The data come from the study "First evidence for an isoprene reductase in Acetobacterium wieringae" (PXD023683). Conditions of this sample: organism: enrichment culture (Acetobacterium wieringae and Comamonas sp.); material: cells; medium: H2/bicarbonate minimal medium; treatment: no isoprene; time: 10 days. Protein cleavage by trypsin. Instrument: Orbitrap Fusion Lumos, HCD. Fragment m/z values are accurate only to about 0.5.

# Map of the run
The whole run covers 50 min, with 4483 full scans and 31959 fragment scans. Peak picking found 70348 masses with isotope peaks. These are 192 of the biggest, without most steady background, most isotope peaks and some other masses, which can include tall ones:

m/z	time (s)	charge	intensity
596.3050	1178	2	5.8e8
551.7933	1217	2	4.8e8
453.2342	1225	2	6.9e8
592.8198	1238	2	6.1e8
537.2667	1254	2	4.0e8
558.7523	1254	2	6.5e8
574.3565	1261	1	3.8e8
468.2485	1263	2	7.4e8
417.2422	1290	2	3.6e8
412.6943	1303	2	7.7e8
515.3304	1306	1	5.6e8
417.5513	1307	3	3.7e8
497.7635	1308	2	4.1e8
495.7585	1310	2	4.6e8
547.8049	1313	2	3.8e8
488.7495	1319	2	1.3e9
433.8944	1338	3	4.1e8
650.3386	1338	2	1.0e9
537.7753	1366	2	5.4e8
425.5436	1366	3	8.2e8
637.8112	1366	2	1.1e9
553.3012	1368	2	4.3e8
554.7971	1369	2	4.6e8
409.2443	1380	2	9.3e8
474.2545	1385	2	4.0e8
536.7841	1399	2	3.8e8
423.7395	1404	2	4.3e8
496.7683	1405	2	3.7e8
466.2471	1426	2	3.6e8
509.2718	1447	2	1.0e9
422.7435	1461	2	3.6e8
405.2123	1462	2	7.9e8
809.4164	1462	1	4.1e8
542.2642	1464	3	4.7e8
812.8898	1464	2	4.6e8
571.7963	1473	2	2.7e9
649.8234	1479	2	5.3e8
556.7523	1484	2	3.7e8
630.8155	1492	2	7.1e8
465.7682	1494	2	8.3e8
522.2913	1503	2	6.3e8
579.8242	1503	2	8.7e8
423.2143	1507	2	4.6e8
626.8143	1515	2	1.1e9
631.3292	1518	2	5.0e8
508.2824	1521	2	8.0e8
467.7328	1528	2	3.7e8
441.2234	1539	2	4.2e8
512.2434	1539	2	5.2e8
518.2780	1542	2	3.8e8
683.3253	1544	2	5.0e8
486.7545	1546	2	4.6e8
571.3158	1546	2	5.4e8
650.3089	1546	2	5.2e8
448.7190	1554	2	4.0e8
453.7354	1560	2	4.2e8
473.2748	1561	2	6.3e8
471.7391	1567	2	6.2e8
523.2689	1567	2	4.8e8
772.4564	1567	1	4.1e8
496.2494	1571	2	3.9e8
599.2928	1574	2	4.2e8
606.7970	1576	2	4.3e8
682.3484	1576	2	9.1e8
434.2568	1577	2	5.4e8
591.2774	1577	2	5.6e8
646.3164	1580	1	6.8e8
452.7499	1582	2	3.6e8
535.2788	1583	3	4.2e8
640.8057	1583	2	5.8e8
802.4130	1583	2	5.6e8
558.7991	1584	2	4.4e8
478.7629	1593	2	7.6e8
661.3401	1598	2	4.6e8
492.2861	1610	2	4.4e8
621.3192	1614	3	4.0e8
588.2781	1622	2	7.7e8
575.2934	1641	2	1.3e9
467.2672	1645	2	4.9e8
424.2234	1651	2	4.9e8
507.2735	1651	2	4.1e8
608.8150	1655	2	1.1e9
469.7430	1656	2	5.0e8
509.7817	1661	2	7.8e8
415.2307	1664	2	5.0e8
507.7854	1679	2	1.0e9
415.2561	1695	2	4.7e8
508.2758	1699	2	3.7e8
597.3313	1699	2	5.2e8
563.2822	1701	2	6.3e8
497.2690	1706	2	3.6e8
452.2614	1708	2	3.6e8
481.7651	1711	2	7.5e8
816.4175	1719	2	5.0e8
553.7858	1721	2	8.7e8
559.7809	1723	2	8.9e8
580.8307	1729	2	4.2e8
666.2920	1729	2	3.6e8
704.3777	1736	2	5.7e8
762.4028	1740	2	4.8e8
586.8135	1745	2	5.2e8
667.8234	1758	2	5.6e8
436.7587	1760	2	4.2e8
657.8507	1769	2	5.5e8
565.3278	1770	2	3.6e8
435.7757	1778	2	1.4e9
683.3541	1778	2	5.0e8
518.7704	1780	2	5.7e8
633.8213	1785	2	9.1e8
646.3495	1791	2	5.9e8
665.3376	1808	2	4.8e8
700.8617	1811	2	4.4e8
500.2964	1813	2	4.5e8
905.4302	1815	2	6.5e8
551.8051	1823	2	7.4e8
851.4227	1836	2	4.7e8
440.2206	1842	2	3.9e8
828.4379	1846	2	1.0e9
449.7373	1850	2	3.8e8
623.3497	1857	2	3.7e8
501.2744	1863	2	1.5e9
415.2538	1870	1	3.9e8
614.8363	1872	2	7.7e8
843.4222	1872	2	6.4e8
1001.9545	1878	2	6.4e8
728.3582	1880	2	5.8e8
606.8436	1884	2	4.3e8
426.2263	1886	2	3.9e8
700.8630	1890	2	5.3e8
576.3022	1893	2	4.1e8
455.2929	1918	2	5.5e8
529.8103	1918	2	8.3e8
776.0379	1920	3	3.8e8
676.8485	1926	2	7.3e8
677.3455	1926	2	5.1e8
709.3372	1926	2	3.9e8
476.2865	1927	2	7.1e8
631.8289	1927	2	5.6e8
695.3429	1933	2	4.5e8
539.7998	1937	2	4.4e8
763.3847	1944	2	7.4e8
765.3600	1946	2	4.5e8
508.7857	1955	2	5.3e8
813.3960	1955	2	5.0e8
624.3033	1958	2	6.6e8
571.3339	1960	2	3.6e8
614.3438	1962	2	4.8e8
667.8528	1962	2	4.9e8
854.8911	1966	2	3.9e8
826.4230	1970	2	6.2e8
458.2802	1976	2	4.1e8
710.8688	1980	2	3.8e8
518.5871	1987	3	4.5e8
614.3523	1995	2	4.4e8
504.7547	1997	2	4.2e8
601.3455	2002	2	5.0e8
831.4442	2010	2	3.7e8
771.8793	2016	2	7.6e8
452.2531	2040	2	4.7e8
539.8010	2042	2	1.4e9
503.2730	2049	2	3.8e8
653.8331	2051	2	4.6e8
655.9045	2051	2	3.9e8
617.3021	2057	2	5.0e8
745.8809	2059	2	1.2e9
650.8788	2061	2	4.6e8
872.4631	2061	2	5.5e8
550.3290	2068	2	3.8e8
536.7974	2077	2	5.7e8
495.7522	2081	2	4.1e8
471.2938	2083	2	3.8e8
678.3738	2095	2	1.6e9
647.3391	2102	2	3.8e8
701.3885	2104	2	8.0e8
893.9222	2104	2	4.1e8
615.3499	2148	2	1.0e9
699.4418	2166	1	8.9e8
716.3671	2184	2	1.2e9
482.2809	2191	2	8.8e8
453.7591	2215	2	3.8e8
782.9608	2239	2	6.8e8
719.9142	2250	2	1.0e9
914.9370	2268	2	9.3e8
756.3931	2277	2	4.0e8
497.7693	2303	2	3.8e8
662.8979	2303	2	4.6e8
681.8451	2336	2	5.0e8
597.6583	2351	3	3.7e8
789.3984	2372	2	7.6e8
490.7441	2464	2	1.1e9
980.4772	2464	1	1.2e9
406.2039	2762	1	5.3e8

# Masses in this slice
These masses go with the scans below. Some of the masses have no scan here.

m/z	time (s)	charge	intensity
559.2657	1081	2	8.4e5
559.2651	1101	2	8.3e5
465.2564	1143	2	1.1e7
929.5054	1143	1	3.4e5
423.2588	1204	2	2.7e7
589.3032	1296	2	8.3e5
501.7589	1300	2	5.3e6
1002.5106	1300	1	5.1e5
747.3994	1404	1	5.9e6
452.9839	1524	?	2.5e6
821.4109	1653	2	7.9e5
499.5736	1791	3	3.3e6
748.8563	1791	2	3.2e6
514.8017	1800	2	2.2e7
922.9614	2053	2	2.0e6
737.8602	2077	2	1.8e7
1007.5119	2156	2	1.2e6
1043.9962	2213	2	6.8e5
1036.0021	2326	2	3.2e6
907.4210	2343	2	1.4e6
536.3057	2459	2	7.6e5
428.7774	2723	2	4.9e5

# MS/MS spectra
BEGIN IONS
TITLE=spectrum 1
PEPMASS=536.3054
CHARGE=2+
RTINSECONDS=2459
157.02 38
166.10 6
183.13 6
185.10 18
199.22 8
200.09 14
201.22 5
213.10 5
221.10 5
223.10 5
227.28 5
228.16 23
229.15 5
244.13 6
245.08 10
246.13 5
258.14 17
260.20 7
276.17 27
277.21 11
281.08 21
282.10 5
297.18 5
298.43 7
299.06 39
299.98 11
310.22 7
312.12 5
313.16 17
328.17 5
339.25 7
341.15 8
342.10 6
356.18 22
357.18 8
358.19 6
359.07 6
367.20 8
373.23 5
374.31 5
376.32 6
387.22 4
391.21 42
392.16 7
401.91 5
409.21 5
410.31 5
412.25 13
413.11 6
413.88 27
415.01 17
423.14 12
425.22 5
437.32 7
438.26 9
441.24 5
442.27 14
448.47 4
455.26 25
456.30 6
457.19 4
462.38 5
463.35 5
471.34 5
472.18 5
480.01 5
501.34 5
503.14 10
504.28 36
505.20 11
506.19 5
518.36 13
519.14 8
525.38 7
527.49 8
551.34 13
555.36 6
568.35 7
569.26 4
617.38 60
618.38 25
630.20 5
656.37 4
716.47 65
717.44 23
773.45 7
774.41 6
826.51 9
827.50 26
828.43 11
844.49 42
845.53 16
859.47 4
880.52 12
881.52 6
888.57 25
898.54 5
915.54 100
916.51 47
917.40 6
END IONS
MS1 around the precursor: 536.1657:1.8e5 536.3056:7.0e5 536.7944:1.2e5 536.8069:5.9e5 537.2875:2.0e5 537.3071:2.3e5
Likeliest peptide: [Carbamyl]-IAQVLIDEK [low]
Peak labels: 157.02 b1 | 200.09 a2 | 228.16 b2 | 258.14 y2-H2O | 276.17 y2 | 328.17 a3 | 339.25 b3-NH3 | 356.18 b3 | 357.18 b3 13C | 373.23 y3-H2O | 391.21 y3 | 392.16 y3 13C | 437.32 b4-H2O | 438.26 b4-NH3 | 455.26 b4 | 456.30 b4 13C | 504.28 y4 | 505.20 y4 13C | 551.34 b5-NH3 | 568.35 b5 | 617.38 y5 | 618.38 y5 13C | 716.47 y6 | 717.44 y6 13C | 826.51 y7-H2O | 827.50 y7-NH3 | 828.43 y7-NH3 13C | 844.49 y7 | 845.53 y7 13C | 898.54 y8-NH3 | 915.54 y8 | 916.51 y8 13C

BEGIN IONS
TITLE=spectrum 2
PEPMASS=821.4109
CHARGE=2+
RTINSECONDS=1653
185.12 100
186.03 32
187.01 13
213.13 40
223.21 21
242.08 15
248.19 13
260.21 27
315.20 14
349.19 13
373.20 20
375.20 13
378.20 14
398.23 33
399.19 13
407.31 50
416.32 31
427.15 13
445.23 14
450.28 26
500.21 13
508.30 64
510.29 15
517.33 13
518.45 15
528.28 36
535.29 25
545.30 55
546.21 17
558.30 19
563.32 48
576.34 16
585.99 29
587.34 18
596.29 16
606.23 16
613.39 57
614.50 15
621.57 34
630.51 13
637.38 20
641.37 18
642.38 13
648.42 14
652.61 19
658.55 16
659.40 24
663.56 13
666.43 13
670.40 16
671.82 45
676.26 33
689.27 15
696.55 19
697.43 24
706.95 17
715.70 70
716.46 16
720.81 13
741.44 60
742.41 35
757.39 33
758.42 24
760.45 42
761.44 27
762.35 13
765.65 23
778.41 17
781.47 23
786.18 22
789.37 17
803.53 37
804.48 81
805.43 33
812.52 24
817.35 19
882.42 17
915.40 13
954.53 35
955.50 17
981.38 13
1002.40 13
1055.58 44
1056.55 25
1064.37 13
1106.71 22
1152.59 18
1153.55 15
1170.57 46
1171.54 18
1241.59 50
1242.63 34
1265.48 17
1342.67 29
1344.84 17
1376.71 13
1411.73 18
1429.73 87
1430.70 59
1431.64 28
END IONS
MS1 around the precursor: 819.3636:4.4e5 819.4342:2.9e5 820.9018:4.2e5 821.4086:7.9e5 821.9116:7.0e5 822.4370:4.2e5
Likeliest peptide: LVSTADTGHFYTTTK [very high]
Peak labels: 185.12 a2 | 213.13 b2 | 248.19 y2 | 349.19 y3 | 373.20 a4 | 450.28 y4 | 528.28 y9(2+) | 585.99 y10(2+) | 587.34 b6 | 613.39 y5 | 614.50 y5 13C | 621.57 y11(2+) | 670.40 b7-H2O | 671.82 y12(2+) | 715.70 y13(2+) | 760.45 y6 | 812.52 precursor-H2O(2+) | 882.42 b9 | 954.53 y8 | 955.50 y8 13C | 1055.58 y9 | 1056.55 y9 13C | 1152.59 y10-H2O | 1170.57 y10 | 1171.54 y10 13C | 1241.59 y11 | 1242.63 y11 13C | 1342.67 y12 | 1376.71 b13-H2O | 1411.73 y13-H2O | 1429.73 y13 | 1430.70 y13 13C

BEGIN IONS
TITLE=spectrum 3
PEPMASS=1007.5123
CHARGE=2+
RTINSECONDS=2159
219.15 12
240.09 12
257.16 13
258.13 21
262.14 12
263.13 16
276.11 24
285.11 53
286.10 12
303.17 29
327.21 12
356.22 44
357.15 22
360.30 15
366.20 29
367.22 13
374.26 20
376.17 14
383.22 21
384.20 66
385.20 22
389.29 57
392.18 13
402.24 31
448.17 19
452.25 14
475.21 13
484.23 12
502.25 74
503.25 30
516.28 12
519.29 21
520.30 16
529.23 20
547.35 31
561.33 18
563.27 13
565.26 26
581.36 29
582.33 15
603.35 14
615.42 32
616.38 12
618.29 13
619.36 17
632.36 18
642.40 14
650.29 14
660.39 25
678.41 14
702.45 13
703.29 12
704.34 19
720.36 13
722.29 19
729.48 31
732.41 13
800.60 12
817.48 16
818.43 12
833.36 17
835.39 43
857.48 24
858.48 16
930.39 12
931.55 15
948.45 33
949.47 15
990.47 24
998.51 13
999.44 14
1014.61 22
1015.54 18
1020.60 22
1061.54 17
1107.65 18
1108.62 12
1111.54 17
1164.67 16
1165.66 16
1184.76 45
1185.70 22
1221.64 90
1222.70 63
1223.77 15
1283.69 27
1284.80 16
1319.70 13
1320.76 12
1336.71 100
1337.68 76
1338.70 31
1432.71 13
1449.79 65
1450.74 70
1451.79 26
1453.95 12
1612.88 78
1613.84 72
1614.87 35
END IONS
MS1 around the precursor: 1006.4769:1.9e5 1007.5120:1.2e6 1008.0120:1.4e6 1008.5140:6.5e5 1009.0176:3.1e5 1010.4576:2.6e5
Likeliest peptide: GSGTVYLDGGSYQNIILEK [very high]
Peak labels: 258.13 y2-H2O | 276.11 y2 | 285.11 b4-H2O | 303.17 b4 | 374.26 a5 | 384.20 b5-H2O | 385.20 b5-H2O 13C | 389.29 y3 | 402.24 b5 | 502.25 y4 | 503.25 y4 13C | 547.35 b6-H2O | 565.26 b6 | 615.42 y5 | 616.38 y5 13C | 650.29 a7 | 660.39 b7-H2O | 678.41 b7 | 729.48 y6 | 857.48 y7 | 858.48 y7 13C | 998.51 precursor-H2O(2+) | 1020.60 y8 | 1107.65 y9 | 1108.62 y9 13C | 1164.67 y10 | 1221.64 y11 | 1222.70 y11 13C | 1319.70 y12-NH3 | 1320.76 y12-NH3 13C | 1336.71 y12 | 1337.68 y12 13C | 1449.79 y13 | 1450.74 y13 13C | 1612.88 y14 | 1613.84 y14 13C

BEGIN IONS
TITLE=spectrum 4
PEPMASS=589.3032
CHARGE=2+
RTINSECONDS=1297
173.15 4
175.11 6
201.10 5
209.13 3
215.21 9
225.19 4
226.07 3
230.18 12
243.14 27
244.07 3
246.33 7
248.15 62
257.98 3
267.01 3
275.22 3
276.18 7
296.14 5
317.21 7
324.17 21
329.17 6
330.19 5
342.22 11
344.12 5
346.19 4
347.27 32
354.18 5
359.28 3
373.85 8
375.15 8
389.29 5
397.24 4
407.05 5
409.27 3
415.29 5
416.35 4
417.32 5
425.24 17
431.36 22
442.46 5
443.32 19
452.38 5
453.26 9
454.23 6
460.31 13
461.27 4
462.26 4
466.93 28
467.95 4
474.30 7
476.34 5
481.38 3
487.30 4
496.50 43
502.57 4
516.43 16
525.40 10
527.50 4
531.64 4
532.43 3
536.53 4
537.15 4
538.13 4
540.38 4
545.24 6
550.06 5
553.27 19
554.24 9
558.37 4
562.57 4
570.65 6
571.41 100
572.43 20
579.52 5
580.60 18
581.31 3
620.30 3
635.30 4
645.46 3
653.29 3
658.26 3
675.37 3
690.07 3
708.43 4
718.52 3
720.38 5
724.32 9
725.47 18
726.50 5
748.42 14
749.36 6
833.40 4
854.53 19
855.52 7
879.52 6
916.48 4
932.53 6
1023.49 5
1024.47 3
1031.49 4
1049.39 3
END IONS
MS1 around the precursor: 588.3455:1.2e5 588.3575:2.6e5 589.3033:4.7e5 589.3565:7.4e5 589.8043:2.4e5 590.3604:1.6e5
Likeliest peptide: DAHETVAHAVK [very high]
Peak labels: 246.33 y2 | 296.14 a3 | 317.21 y3 | 324.17 b3 | 425.24 a4 | 431.36 b8(2+) | 453.26 b4 | 466.93 b9(2+) | 496.50 y9(2+) | 516.43 b10(2+) | 525.40 y5 | 580.60 precursor-H2O(2+) | 635.30 b6-H2O | 653.29 b6 | 708.43 y7-NH3 | 724.32 b7 | 725.47 y7 | 726.50 y7 13C | 854.53 y8 | 855.52 y8 13C | 932.53 b9 | 1031.49 b10

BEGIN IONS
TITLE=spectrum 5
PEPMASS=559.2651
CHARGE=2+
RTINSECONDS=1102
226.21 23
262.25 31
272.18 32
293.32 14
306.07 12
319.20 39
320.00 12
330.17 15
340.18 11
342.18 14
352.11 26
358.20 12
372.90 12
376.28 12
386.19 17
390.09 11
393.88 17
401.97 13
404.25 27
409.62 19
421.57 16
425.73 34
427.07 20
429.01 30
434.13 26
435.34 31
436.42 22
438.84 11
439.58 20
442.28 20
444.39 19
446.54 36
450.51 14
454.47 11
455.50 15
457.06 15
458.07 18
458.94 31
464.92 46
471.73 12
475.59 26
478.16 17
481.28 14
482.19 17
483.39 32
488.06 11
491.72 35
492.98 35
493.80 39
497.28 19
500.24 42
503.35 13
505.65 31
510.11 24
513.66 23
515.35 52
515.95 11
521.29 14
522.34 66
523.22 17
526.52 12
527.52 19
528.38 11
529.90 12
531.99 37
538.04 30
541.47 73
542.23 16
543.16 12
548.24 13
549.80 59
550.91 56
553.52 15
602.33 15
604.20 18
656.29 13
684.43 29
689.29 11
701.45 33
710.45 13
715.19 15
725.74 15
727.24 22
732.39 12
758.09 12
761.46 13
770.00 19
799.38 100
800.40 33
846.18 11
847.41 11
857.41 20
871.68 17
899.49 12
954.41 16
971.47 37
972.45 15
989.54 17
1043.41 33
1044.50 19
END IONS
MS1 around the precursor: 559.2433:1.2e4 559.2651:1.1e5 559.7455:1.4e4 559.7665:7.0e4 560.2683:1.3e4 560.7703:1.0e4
Likeliest peptide: RNDQAVN[Deamidated]GDK [very high]
Peak labels: 262.25 y2 | 319.20 y3 | 358.20 a3 | 386.19 b3 | 434.13 y4 | 497.28 b4-NH3 | 604.20 y6 | 684.43 b6 | 732.39 y7 | 799.38 b7 | 800.40 b7 13C | 847.41 y8 | 954.41 b9-NH3 | 971.47 b9 | 972.45 b9 13C

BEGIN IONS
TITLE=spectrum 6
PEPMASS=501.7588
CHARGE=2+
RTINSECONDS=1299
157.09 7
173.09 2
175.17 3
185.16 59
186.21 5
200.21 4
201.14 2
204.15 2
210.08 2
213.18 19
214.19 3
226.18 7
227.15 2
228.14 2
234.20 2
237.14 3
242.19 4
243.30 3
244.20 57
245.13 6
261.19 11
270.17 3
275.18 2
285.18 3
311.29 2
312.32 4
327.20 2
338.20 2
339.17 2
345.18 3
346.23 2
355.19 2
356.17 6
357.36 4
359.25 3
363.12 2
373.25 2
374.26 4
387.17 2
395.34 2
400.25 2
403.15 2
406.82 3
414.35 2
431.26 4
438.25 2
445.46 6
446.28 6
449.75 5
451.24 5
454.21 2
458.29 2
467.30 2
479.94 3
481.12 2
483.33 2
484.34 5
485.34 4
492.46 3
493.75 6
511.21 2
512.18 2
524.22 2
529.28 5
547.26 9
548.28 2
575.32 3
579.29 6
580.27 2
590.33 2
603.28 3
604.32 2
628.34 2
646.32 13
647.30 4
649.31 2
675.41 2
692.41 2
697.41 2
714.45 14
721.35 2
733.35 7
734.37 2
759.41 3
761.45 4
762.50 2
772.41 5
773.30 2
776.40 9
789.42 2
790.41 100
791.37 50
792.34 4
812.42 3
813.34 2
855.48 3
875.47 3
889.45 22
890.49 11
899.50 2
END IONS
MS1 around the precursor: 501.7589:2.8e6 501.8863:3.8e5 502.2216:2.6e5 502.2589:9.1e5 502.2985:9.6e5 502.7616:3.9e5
Likeliest peptide: IVGSAESDPK [very high]
Peak labels: 185.16 a2 | 213.18 b2 | 226.18 y2-H2O | 242.19 a3 | 244.20 y2 | 270.17 b3 | 339.17 b4-H2O | 359.25 y3 | 446.28 y4 | 575.32 y5 | 628.34 y6-H2O | 646.32 y6 | 647.30 y6 13C | 733.35 y7 | 734.37 y7 13C | 759.41 b8 | 772.41 y8-H2O | 790.41 y8 | 791.37 y8 13C | 889.45 y9 | 890.49 y9 13C

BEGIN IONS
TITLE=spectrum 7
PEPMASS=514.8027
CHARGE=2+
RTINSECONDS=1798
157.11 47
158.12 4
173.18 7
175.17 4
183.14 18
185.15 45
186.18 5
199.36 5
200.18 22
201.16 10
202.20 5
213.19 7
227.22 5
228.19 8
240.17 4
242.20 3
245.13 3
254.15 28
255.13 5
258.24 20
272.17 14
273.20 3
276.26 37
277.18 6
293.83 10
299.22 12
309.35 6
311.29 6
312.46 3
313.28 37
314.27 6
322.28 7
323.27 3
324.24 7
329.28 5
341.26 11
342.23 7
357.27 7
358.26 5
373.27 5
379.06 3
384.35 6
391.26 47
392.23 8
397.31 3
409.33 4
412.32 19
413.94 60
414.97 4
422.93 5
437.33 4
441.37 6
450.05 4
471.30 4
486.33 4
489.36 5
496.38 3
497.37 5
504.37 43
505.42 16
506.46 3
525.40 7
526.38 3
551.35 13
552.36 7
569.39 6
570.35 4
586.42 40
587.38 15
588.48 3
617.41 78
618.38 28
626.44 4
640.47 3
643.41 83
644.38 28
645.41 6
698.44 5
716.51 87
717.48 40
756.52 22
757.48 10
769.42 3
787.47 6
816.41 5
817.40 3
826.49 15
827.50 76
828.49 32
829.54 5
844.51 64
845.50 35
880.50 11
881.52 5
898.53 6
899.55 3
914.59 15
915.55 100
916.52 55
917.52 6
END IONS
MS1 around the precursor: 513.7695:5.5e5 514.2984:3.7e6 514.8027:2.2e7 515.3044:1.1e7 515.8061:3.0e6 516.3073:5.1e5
Likeliest peptide: IAQVLIDEK [high]
Peak labels: 157.11 a2 | 185.15 b2 | 258.24 y2-H2O | 276.26 y2 | 313.28 b3 | 373.27 y3-H2O | 384.35 a4 | 391.26 y3 | 392.23 y3 13C | 412.32 b4 | 486.33 y4-H2O | 504.37 y4 | 505.42 y4 13C | 525.40 b5 | 526.38 b5 13C | 617.41 y5 | 618.38 y5 13C | 698.44 y6-H2O | 716.51 y6 | 717.48 y6 13C | 826.49 y7-H2O | 844.51 y7 | 845.50 y7 13C | 898.53 y8-NH3 | 899.55 y8-NH3 13C | 915.55 y8 | 916.52 y8 13C

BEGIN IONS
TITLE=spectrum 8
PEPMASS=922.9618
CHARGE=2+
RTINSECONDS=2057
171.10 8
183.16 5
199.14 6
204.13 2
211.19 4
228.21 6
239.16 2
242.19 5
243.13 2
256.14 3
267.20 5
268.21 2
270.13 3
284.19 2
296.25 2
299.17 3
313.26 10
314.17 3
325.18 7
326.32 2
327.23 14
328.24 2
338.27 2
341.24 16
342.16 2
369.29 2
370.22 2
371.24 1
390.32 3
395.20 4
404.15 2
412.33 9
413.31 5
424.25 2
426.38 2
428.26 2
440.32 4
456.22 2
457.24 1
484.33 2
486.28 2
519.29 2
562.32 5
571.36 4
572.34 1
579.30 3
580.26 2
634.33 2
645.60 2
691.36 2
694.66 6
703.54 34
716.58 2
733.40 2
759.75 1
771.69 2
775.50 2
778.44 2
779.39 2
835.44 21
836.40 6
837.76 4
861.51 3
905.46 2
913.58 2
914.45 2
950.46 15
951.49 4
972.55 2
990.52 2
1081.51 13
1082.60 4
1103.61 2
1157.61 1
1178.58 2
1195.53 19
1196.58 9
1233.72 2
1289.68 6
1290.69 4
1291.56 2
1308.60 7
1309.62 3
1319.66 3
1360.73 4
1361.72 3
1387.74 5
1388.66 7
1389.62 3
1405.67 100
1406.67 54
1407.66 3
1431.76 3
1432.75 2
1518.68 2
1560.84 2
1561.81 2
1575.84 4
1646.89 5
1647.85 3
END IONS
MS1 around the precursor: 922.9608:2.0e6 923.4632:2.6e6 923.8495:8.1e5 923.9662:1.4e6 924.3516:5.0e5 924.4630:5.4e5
Likeliest peptide: VVAGLPLNMDGSESAQTR [very high]
Peak labels: 171.10 a2 | 199.14 b2 | 242.19 a3 | 270.13 b3 | 299.17 a4 | 327.23 b4 | 412.33 a5 | 440.32 b5 | 519.29 b6-H2O | 562.32 y5 | 691.36 y6 | 703.54 y13(2+) | 778.44 y7 | 835.44 y8 | 836.40 y8 13C | 950.46 y9 | 951.49 y9 13C | 1081.51 y10 | 1082.60 y10 13C | 1178.58 y11-NH3 | 1195.53 y11 | 1196.58 y11 13C | 1308.60 y12 | 1309.62 y12 13C | 1387.74 y13-H2O | 1388.66 y13-NH3 | 1389.62 y13-NH3 13C | 1405.67 y13 | 1406.67 y13 13C | 1518.68 y14 | 1575.84 y15 | 1646.89 y16 | 1647.85 y16 13C

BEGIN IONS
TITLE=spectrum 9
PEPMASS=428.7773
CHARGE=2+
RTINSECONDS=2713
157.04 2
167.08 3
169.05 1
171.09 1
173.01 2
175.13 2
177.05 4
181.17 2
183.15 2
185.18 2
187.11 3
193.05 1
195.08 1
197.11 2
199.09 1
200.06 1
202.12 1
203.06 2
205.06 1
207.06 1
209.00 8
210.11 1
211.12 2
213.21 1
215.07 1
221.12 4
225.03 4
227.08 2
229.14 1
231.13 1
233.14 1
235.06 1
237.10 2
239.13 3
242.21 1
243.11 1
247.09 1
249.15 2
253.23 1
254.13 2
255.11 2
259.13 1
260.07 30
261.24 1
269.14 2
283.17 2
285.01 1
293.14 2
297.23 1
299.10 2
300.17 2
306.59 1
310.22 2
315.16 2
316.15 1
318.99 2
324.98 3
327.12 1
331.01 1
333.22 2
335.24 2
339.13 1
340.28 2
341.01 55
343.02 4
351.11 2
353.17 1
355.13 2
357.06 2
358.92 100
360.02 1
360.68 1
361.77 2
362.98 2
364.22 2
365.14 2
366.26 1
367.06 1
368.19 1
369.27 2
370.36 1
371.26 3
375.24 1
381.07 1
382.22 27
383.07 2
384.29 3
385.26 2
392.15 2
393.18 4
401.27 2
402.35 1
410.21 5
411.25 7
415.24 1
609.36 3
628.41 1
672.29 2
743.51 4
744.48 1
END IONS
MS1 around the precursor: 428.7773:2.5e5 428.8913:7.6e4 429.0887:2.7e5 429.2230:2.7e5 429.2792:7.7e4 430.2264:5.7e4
Likeliest peptide: RALGGKVR [low]
Peak labels: 341.01 b3 | 384.29 y3-H2O

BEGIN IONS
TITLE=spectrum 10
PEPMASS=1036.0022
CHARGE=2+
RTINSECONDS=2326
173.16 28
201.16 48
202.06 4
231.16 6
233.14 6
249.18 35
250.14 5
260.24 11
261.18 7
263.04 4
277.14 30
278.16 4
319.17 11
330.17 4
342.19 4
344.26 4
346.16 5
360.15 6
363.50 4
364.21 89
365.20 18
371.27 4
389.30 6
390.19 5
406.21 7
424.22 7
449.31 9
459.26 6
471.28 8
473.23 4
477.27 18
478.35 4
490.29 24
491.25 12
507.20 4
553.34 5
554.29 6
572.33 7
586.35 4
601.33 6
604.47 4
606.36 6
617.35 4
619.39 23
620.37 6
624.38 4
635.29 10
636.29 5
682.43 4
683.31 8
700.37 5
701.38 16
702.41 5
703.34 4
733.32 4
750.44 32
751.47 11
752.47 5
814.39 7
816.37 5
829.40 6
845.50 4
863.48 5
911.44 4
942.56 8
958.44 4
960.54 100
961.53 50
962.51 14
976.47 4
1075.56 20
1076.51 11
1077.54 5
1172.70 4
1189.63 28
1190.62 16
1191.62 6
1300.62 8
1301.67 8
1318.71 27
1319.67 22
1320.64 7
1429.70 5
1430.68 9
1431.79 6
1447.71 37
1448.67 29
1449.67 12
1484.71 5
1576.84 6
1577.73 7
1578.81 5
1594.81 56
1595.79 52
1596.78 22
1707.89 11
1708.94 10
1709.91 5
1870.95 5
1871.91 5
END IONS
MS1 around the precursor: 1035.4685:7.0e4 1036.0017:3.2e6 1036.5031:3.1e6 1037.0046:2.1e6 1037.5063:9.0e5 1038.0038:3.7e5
Likeliest peptide: TVYIFEENDPIMETEIK [very high]
Peak labels: 173.16 a2 | 201.16 b2 | 260.24 y2 | 346.16 b3-H2O | 364.21 b3 | 365.20 b3 13C | 371.27 y3-H2O | 389.30 y3 | 449.31 a4 | 459.26 b4-H2O | 473.23 y4-NH3 | 477.27 b4 | 478.35 b4 13C | 490.29 y4 | 601.33 y5-H2O | 606.36 b5-H2O | 619.39 y5 | 620.37 y5 13C | 624.38 b5 | 733.32 y6-NH3 | 750.44 y6 | 751.47 y6 13C | 863.48 y7 | 942.56 y8-H2O | 960.54 y8 | 961.53 y8 13C | 1075.56 y9 | 1076.51 y9 13C | 1189.63 y10 | 1300.62 y11-H2O | 1318.71 y11 | 1319.67 y11 13C | 1429.70 y12-H2O | 1430.68 y12-NH3 | 1431.79 y12-NH3 13C | 1447.71 y12 | 1448.67 y12 13C | 1576.84 y13-H2O | 1577.73 y13-NH3 | 1578.81 y13-NH3 13C | 1594.81 y13 | 1595.79 y13 13C | 1707.89 y14 | 1708.94 y14 13C | 1870.95 y15 | 1871.91 y15 13C

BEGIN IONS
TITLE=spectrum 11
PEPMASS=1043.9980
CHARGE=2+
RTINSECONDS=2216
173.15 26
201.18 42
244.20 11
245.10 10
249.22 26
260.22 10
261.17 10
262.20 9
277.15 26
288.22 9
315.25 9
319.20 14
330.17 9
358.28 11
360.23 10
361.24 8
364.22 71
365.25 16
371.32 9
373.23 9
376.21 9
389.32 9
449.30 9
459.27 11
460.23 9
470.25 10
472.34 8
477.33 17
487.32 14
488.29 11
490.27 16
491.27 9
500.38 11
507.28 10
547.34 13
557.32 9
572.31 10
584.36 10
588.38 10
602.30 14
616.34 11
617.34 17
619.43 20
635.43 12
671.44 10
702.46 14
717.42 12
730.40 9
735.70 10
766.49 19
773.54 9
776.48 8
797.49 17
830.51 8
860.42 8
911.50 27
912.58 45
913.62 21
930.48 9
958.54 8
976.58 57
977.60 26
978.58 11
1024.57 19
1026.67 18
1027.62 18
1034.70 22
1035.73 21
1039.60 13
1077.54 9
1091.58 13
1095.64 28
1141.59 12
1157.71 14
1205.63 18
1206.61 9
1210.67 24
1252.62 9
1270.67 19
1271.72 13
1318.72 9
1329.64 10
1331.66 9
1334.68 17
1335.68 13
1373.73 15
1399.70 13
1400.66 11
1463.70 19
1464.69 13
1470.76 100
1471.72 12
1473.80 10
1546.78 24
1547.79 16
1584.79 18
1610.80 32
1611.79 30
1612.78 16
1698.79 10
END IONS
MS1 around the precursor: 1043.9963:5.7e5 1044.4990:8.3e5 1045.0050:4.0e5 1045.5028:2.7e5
Relative to scan 10, this peptide measures about 15.99 Da heavier. The peaks in common include that scan's b2, b3, b4, y2, y3, y4 and y5. Moved by the same mass: scan 10's y6 to 766.49, y8 to 976.58, y9 to 1091.58, y10 to 1205.63, y11 to 1334.68.
Likeliest peptide: TVYIFEENDPIM[Oxidation]ETEIK [very high]
Peak labels: 173.15 a2 | 201.18 b2 | 260.22 y2 | 364.22 b3 | 365.25 b3 13C | 371.32 y3-H2O | 389.32 y3 | 449.30 a4 | 459.27 b4-H2O | 472.34 y4-H2O | 477.33 b4 | 490.27 y4 | 619.43 y5 | 766.49 y6 | 958.54 y8-H2O | 976.58 y8 | 977.60 y8 13C | 1091.58 y9 | 1205.63 y10 | 1206.61 y10 13C | 1334.68 y11 | 1335.68 y11 13C | 1463.70 y12 | 1464.69 y12 13C | 1610.80 y13 | 1611.79 y13 13C | 1698.79 b14

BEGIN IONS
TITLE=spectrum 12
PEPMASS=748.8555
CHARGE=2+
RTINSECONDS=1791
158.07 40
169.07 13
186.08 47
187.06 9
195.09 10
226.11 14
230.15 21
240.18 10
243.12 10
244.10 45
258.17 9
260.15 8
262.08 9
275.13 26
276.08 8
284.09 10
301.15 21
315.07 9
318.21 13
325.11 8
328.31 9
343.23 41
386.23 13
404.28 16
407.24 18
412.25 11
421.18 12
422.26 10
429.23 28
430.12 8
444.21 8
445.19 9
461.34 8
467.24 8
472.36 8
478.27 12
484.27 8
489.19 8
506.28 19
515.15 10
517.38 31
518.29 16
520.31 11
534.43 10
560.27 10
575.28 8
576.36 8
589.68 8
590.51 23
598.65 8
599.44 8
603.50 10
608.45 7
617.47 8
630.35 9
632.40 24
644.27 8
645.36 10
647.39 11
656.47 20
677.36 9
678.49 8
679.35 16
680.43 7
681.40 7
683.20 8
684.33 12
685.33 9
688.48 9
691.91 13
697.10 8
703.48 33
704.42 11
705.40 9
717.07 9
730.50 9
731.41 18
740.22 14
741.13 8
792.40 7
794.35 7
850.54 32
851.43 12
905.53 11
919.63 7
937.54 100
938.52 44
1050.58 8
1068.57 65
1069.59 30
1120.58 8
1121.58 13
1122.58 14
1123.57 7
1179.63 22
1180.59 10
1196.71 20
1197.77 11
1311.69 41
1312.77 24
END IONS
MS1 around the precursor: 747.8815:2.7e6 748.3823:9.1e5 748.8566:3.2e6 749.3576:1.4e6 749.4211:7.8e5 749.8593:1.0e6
Likeliest peptide: NADQMSFADIEKK [very high]
Peak labels: 158.07 a2 | 169.07 b2-NH3 | 186.08 b2 | 258.17 y2-NH3 | 275.13 y2 | 284.09 b3-NH3 | 301.15 b3 | 343.23 y6-H2O(2+) | 404.28 y3 | 412.25 b4-NH3 | 429.23 b4 | 430.12 b4 13C | 517.38 y4 | 560.27 b5 | 632.40 y5 | 647.39 b6 or y11-H2O(2+) | 656.47 y11(2+) | 691.91 y12(2+) | 703.48 y6 | 704.42 y6 13C | 794.35 b7 | 850.54 y7 | 851.43 y7 13C | 919.63 y8-H2O | 937.54 y8 | 938.52 y8 13C | 1050.58 y9-H2O | 1068.57 y9 | 1069.59 y9 13C | 1179.63 y10-NH3 | 1180.59 y10-NH3 13C | 1196.71 y10 | 1197.77 y10 13C | 1311.69 y11 | 1312.77 y11 13C

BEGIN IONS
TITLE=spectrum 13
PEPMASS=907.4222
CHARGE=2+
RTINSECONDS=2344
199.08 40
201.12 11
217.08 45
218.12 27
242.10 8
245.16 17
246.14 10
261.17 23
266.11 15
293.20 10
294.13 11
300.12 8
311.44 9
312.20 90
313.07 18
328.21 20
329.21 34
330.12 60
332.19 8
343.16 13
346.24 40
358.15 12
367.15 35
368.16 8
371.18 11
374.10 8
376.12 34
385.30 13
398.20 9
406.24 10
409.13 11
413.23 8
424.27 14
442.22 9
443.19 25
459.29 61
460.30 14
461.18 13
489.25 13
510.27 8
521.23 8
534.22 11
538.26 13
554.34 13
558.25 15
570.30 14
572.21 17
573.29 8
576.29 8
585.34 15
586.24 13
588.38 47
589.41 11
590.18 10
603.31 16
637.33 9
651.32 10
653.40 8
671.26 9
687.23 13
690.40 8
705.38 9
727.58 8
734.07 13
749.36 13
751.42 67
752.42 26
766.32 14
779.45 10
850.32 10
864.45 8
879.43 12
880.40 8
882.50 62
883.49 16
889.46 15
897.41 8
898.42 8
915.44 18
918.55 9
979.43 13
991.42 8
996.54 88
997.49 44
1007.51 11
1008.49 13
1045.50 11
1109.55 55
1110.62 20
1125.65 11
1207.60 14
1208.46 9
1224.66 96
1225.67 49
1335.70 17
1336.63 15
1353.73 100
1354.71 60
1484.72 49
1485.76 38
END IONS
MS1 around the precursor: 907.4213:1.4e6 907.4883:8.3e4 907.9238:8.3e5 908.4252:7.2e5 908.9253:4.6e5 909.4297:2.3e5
Likeliest peptide: ESLMEDLNMYELQAK [very high]
Peak labels: 199.08 b2-H2O | 201.12 y2-NH3 | 217.08 b2 | 312.20 b3-H2O | 328.21 y3-H2O | 329.21 y3-NH3 | 330.12 b3 | 346.24 y3 | 442.22 y4-NH3 or y7(2+) | 443.19 b4-H2O | 459.29 y4 | 460.30 y4 13C | 461.18 b4 | 572.21 b5-H2O | 588.38 y5 | 589.41 y5 13C | 687.23 b6-H2O | 705.38 b6 | 751.42 y6 | 752.42 y6 13C | 864.45 y7-H2O | 882.50 y7 | 883.49 y7 13C | 898.42 precursor-H2O(2+) | 915.44 b8-NH3 | 996.54 y8 | 997.49 y8 13C | 1045.50 b9-H2O | 1109.55 y9 | 1110.62 y9 13C | 1207.60 y10-NH3 | 1208.46 y10-NH3 13C | 1224.66 y10 | 1225.67 y10 13C | 1353.73 y11 | 1354.71 y11 13C | 1484.72 y12 | 1485.76 y12 13C

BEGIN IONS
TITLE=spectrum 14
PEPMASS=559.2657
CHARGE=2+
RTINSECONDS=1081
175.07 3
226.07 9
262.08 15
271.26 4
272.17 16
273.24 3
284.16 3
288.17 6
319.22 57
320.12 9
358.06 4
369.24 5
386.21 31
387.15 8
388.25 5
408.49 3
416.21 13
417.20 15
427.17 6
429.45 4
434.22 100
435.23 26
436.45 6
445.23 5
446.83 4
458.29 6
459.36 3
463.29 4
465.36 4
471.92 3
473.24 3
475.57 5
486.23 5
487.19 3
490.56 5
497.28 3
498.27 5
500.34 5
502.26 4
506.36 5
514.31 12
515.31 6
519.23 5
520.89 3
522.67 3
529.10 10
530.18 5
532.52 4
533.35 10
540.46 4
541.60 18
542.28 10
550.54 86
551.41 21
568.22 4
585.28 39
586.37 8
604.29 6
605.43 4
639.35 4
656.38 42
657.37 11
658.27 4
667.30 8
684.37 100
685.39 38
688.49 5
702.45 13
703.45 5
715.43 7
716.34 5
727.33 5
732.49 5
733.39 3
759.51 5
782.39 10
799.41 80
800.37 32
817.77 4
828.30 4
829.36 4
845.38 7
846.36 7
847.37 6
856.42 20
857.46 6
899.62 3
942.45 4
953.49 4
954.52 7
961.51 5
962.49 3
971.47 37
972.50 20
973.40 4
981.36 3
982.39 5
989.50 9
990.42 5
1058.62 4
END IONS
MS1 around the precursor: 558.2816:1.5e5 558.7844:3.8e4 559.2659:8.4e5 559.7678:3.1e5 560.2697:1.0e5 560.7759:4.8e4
The same precursor as scan 5 and at about the same time. The peaks in common include that scan's b3, b6, b7, b9, y2, y3, y4 and y6.
Likeliest peptide: RNDQAVN[Deamidated]GDK [very high]
Peak labels: 262.08 y2 | 271.26 b2 | 319.22 y3 | 369.24 b3-NH3 | 386.21 b3 | 387.15 b3 13C | 416.21 y4-H2O | 417.20 y4-NH3 | 434.22 y4 | 435.23 y4 13C | 497.28 b4-NH3 | 514.31 b4 | 533.35 y5 | 550.54 precursor-H2O(2+) | 585.28 b5 | 586.37 b5 13C | 604.29 y6 | 667.30 b6-NH3 | 684.37 b6 | 685.39 b6 13C | 782.39 b7-NH3 | 799.41 b7 | 800.37 b7 13C | 856.42 b8 | 857.46 b8 13C | 953.49 b9-H2O | 961.51 y9 | 962.49 y9 13C | 971.47 b9 | 972.50 b9 13C

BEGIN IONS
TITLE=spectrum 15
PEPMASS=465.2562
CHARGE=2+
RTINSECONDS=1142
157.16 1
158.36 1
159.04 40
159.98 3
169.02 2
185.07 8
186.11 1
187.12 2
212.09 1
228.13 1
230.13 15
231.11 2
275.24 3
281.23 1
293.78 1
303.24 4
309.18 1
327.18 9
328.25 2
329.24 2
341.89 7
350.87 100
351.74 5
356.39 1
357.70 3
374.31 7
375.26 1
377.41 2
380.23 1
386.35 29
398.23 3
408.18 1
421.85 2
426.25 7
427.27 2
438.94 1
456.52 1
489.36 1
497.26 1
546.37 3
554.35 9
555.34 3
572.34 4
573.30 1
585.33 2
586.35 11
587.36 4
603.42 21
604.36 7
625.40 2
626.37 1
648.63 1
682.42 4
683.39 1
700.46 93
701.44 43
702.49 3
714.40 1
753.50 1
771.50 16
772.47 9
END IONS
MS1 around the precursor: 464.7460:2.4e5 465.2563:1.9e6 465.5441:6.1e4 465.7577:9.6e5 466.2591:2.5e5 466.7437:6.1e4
Likeliest peptide: SAAPGGDVKK [very high]
Peak labels: 159.04 b2 | 230.13 b3 | 275.24 y2 | 327.18 b4 | 350.87 y7(2+) | 374.31 y3 | 375.26 y3 13C | 386.35 y8(2+) | 546.37 y5 | 586.35 y6-NH3 | 587.36 y6-NH3 13C | 603.42 y6 | 604.36 y6 13C | 682.42 y7-H2O | 700.46 y7 | 701.44 y7 13C | 771.50 y8 | 772.47 y8 13C

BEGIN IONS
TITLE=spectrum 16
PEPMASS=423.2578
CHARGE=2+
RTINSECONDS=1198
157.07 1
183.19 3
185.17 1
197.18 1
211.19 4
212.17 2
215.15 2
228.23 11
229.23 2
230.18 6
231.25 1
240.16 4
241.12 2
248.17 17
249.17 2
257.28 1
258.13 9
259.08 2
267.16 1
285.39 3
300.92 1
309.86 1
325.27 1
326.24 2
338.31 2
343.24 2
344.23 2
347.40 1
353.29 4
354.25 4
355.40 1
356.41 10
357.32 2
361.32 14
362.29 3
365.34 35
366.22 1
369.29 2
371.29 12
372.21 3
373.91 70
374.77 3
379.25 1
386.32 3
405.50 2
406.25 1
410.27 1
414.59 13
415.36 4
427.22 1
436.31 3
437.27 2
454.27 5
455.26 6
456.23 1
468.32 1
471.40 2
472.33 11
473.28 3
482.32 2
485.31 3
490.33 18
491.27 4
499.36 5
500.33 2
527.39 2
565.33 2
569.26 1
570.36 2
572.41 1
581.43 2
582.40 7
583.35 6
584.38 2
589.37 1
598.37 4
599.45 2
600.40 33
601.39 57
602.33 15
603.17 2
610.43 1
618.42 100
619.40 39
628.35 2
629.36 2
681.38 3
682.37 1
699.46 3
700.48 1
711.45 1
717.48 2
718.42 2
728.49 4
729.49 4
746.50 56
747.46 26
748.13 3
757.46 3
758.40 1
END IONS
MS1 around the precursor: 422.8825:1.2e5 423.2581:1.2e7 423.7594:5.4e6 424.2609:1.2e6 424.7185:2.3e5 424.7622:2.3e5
Likeliest peptide: VKQELTK [very high]
Peak labels: 211.19 b2-NH3 | 228.23 b2 | 230.18 y2-H2O | 248.17 y2 | 343.24 y3-H2O | 356.41 b3 | 357.32 b3 13C | 361.32 y3 | 362.29 y3 13C | 373.91 y6(2+) | 414.59 precursor-H2O(2+) | 472.33 y4-H2O | 485.31 b4 | 490.33 y4 | 491.27 y4 13C | 598.37 b5 | 599.45 b5 13C | 601.39 y5-NH3 | 602.33 y5-NH3 13C | 618.42 y5 | 619.40 y5 13C | 681.38 b6-H2O | 682.37 b6-H2O 13C | 699.46 b6 | 700.48 b6 13C | 728.49 y6-H2O | 729.49 y6-NH3 | 746.50 y6 | 747.46 y6 13C

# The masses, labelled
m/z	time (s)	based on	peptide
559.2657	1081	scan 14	RNDQAVN[Deamidated]GDK
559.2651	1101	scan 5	RNDQAVN[Deamidated]GDK
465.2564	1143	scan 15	SAAPGGDVKK
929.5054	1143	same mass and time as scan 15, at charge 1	SAAPGGDVKK
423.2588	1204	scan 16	VKQELTK
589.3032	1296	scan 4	DAHETVAHAVK
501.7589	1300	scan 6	IVGSAESDPK
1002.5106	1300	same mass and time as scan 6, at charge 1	IVGSAESDPK
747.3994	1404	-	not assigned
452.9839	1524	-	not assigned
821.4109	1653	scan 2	LVSTADTGHFYTTTK
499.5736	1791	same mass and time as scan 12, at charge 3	NADQMSFADIEKK
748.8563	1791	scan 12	NADQMSFADIEKK
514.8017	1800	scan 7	IAQVLIDEK
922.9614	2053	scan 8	VVAGLPLNMDGSESAQTR
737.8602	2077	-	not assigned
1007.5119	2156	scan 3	GSGTVYLDGGSYQNIILEK
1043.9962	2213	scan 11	TVYIFEENDPIM[Oxidation]ETEIK
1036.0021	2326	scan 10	TVYIFEENDPIMETEIK
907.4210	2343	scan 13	ESLMEDLNMYELQAK
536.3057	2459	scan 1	[Carbamyl]-IAQVLIDEK (uncertain)
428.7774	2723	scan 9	RALGGKVR (only a guess)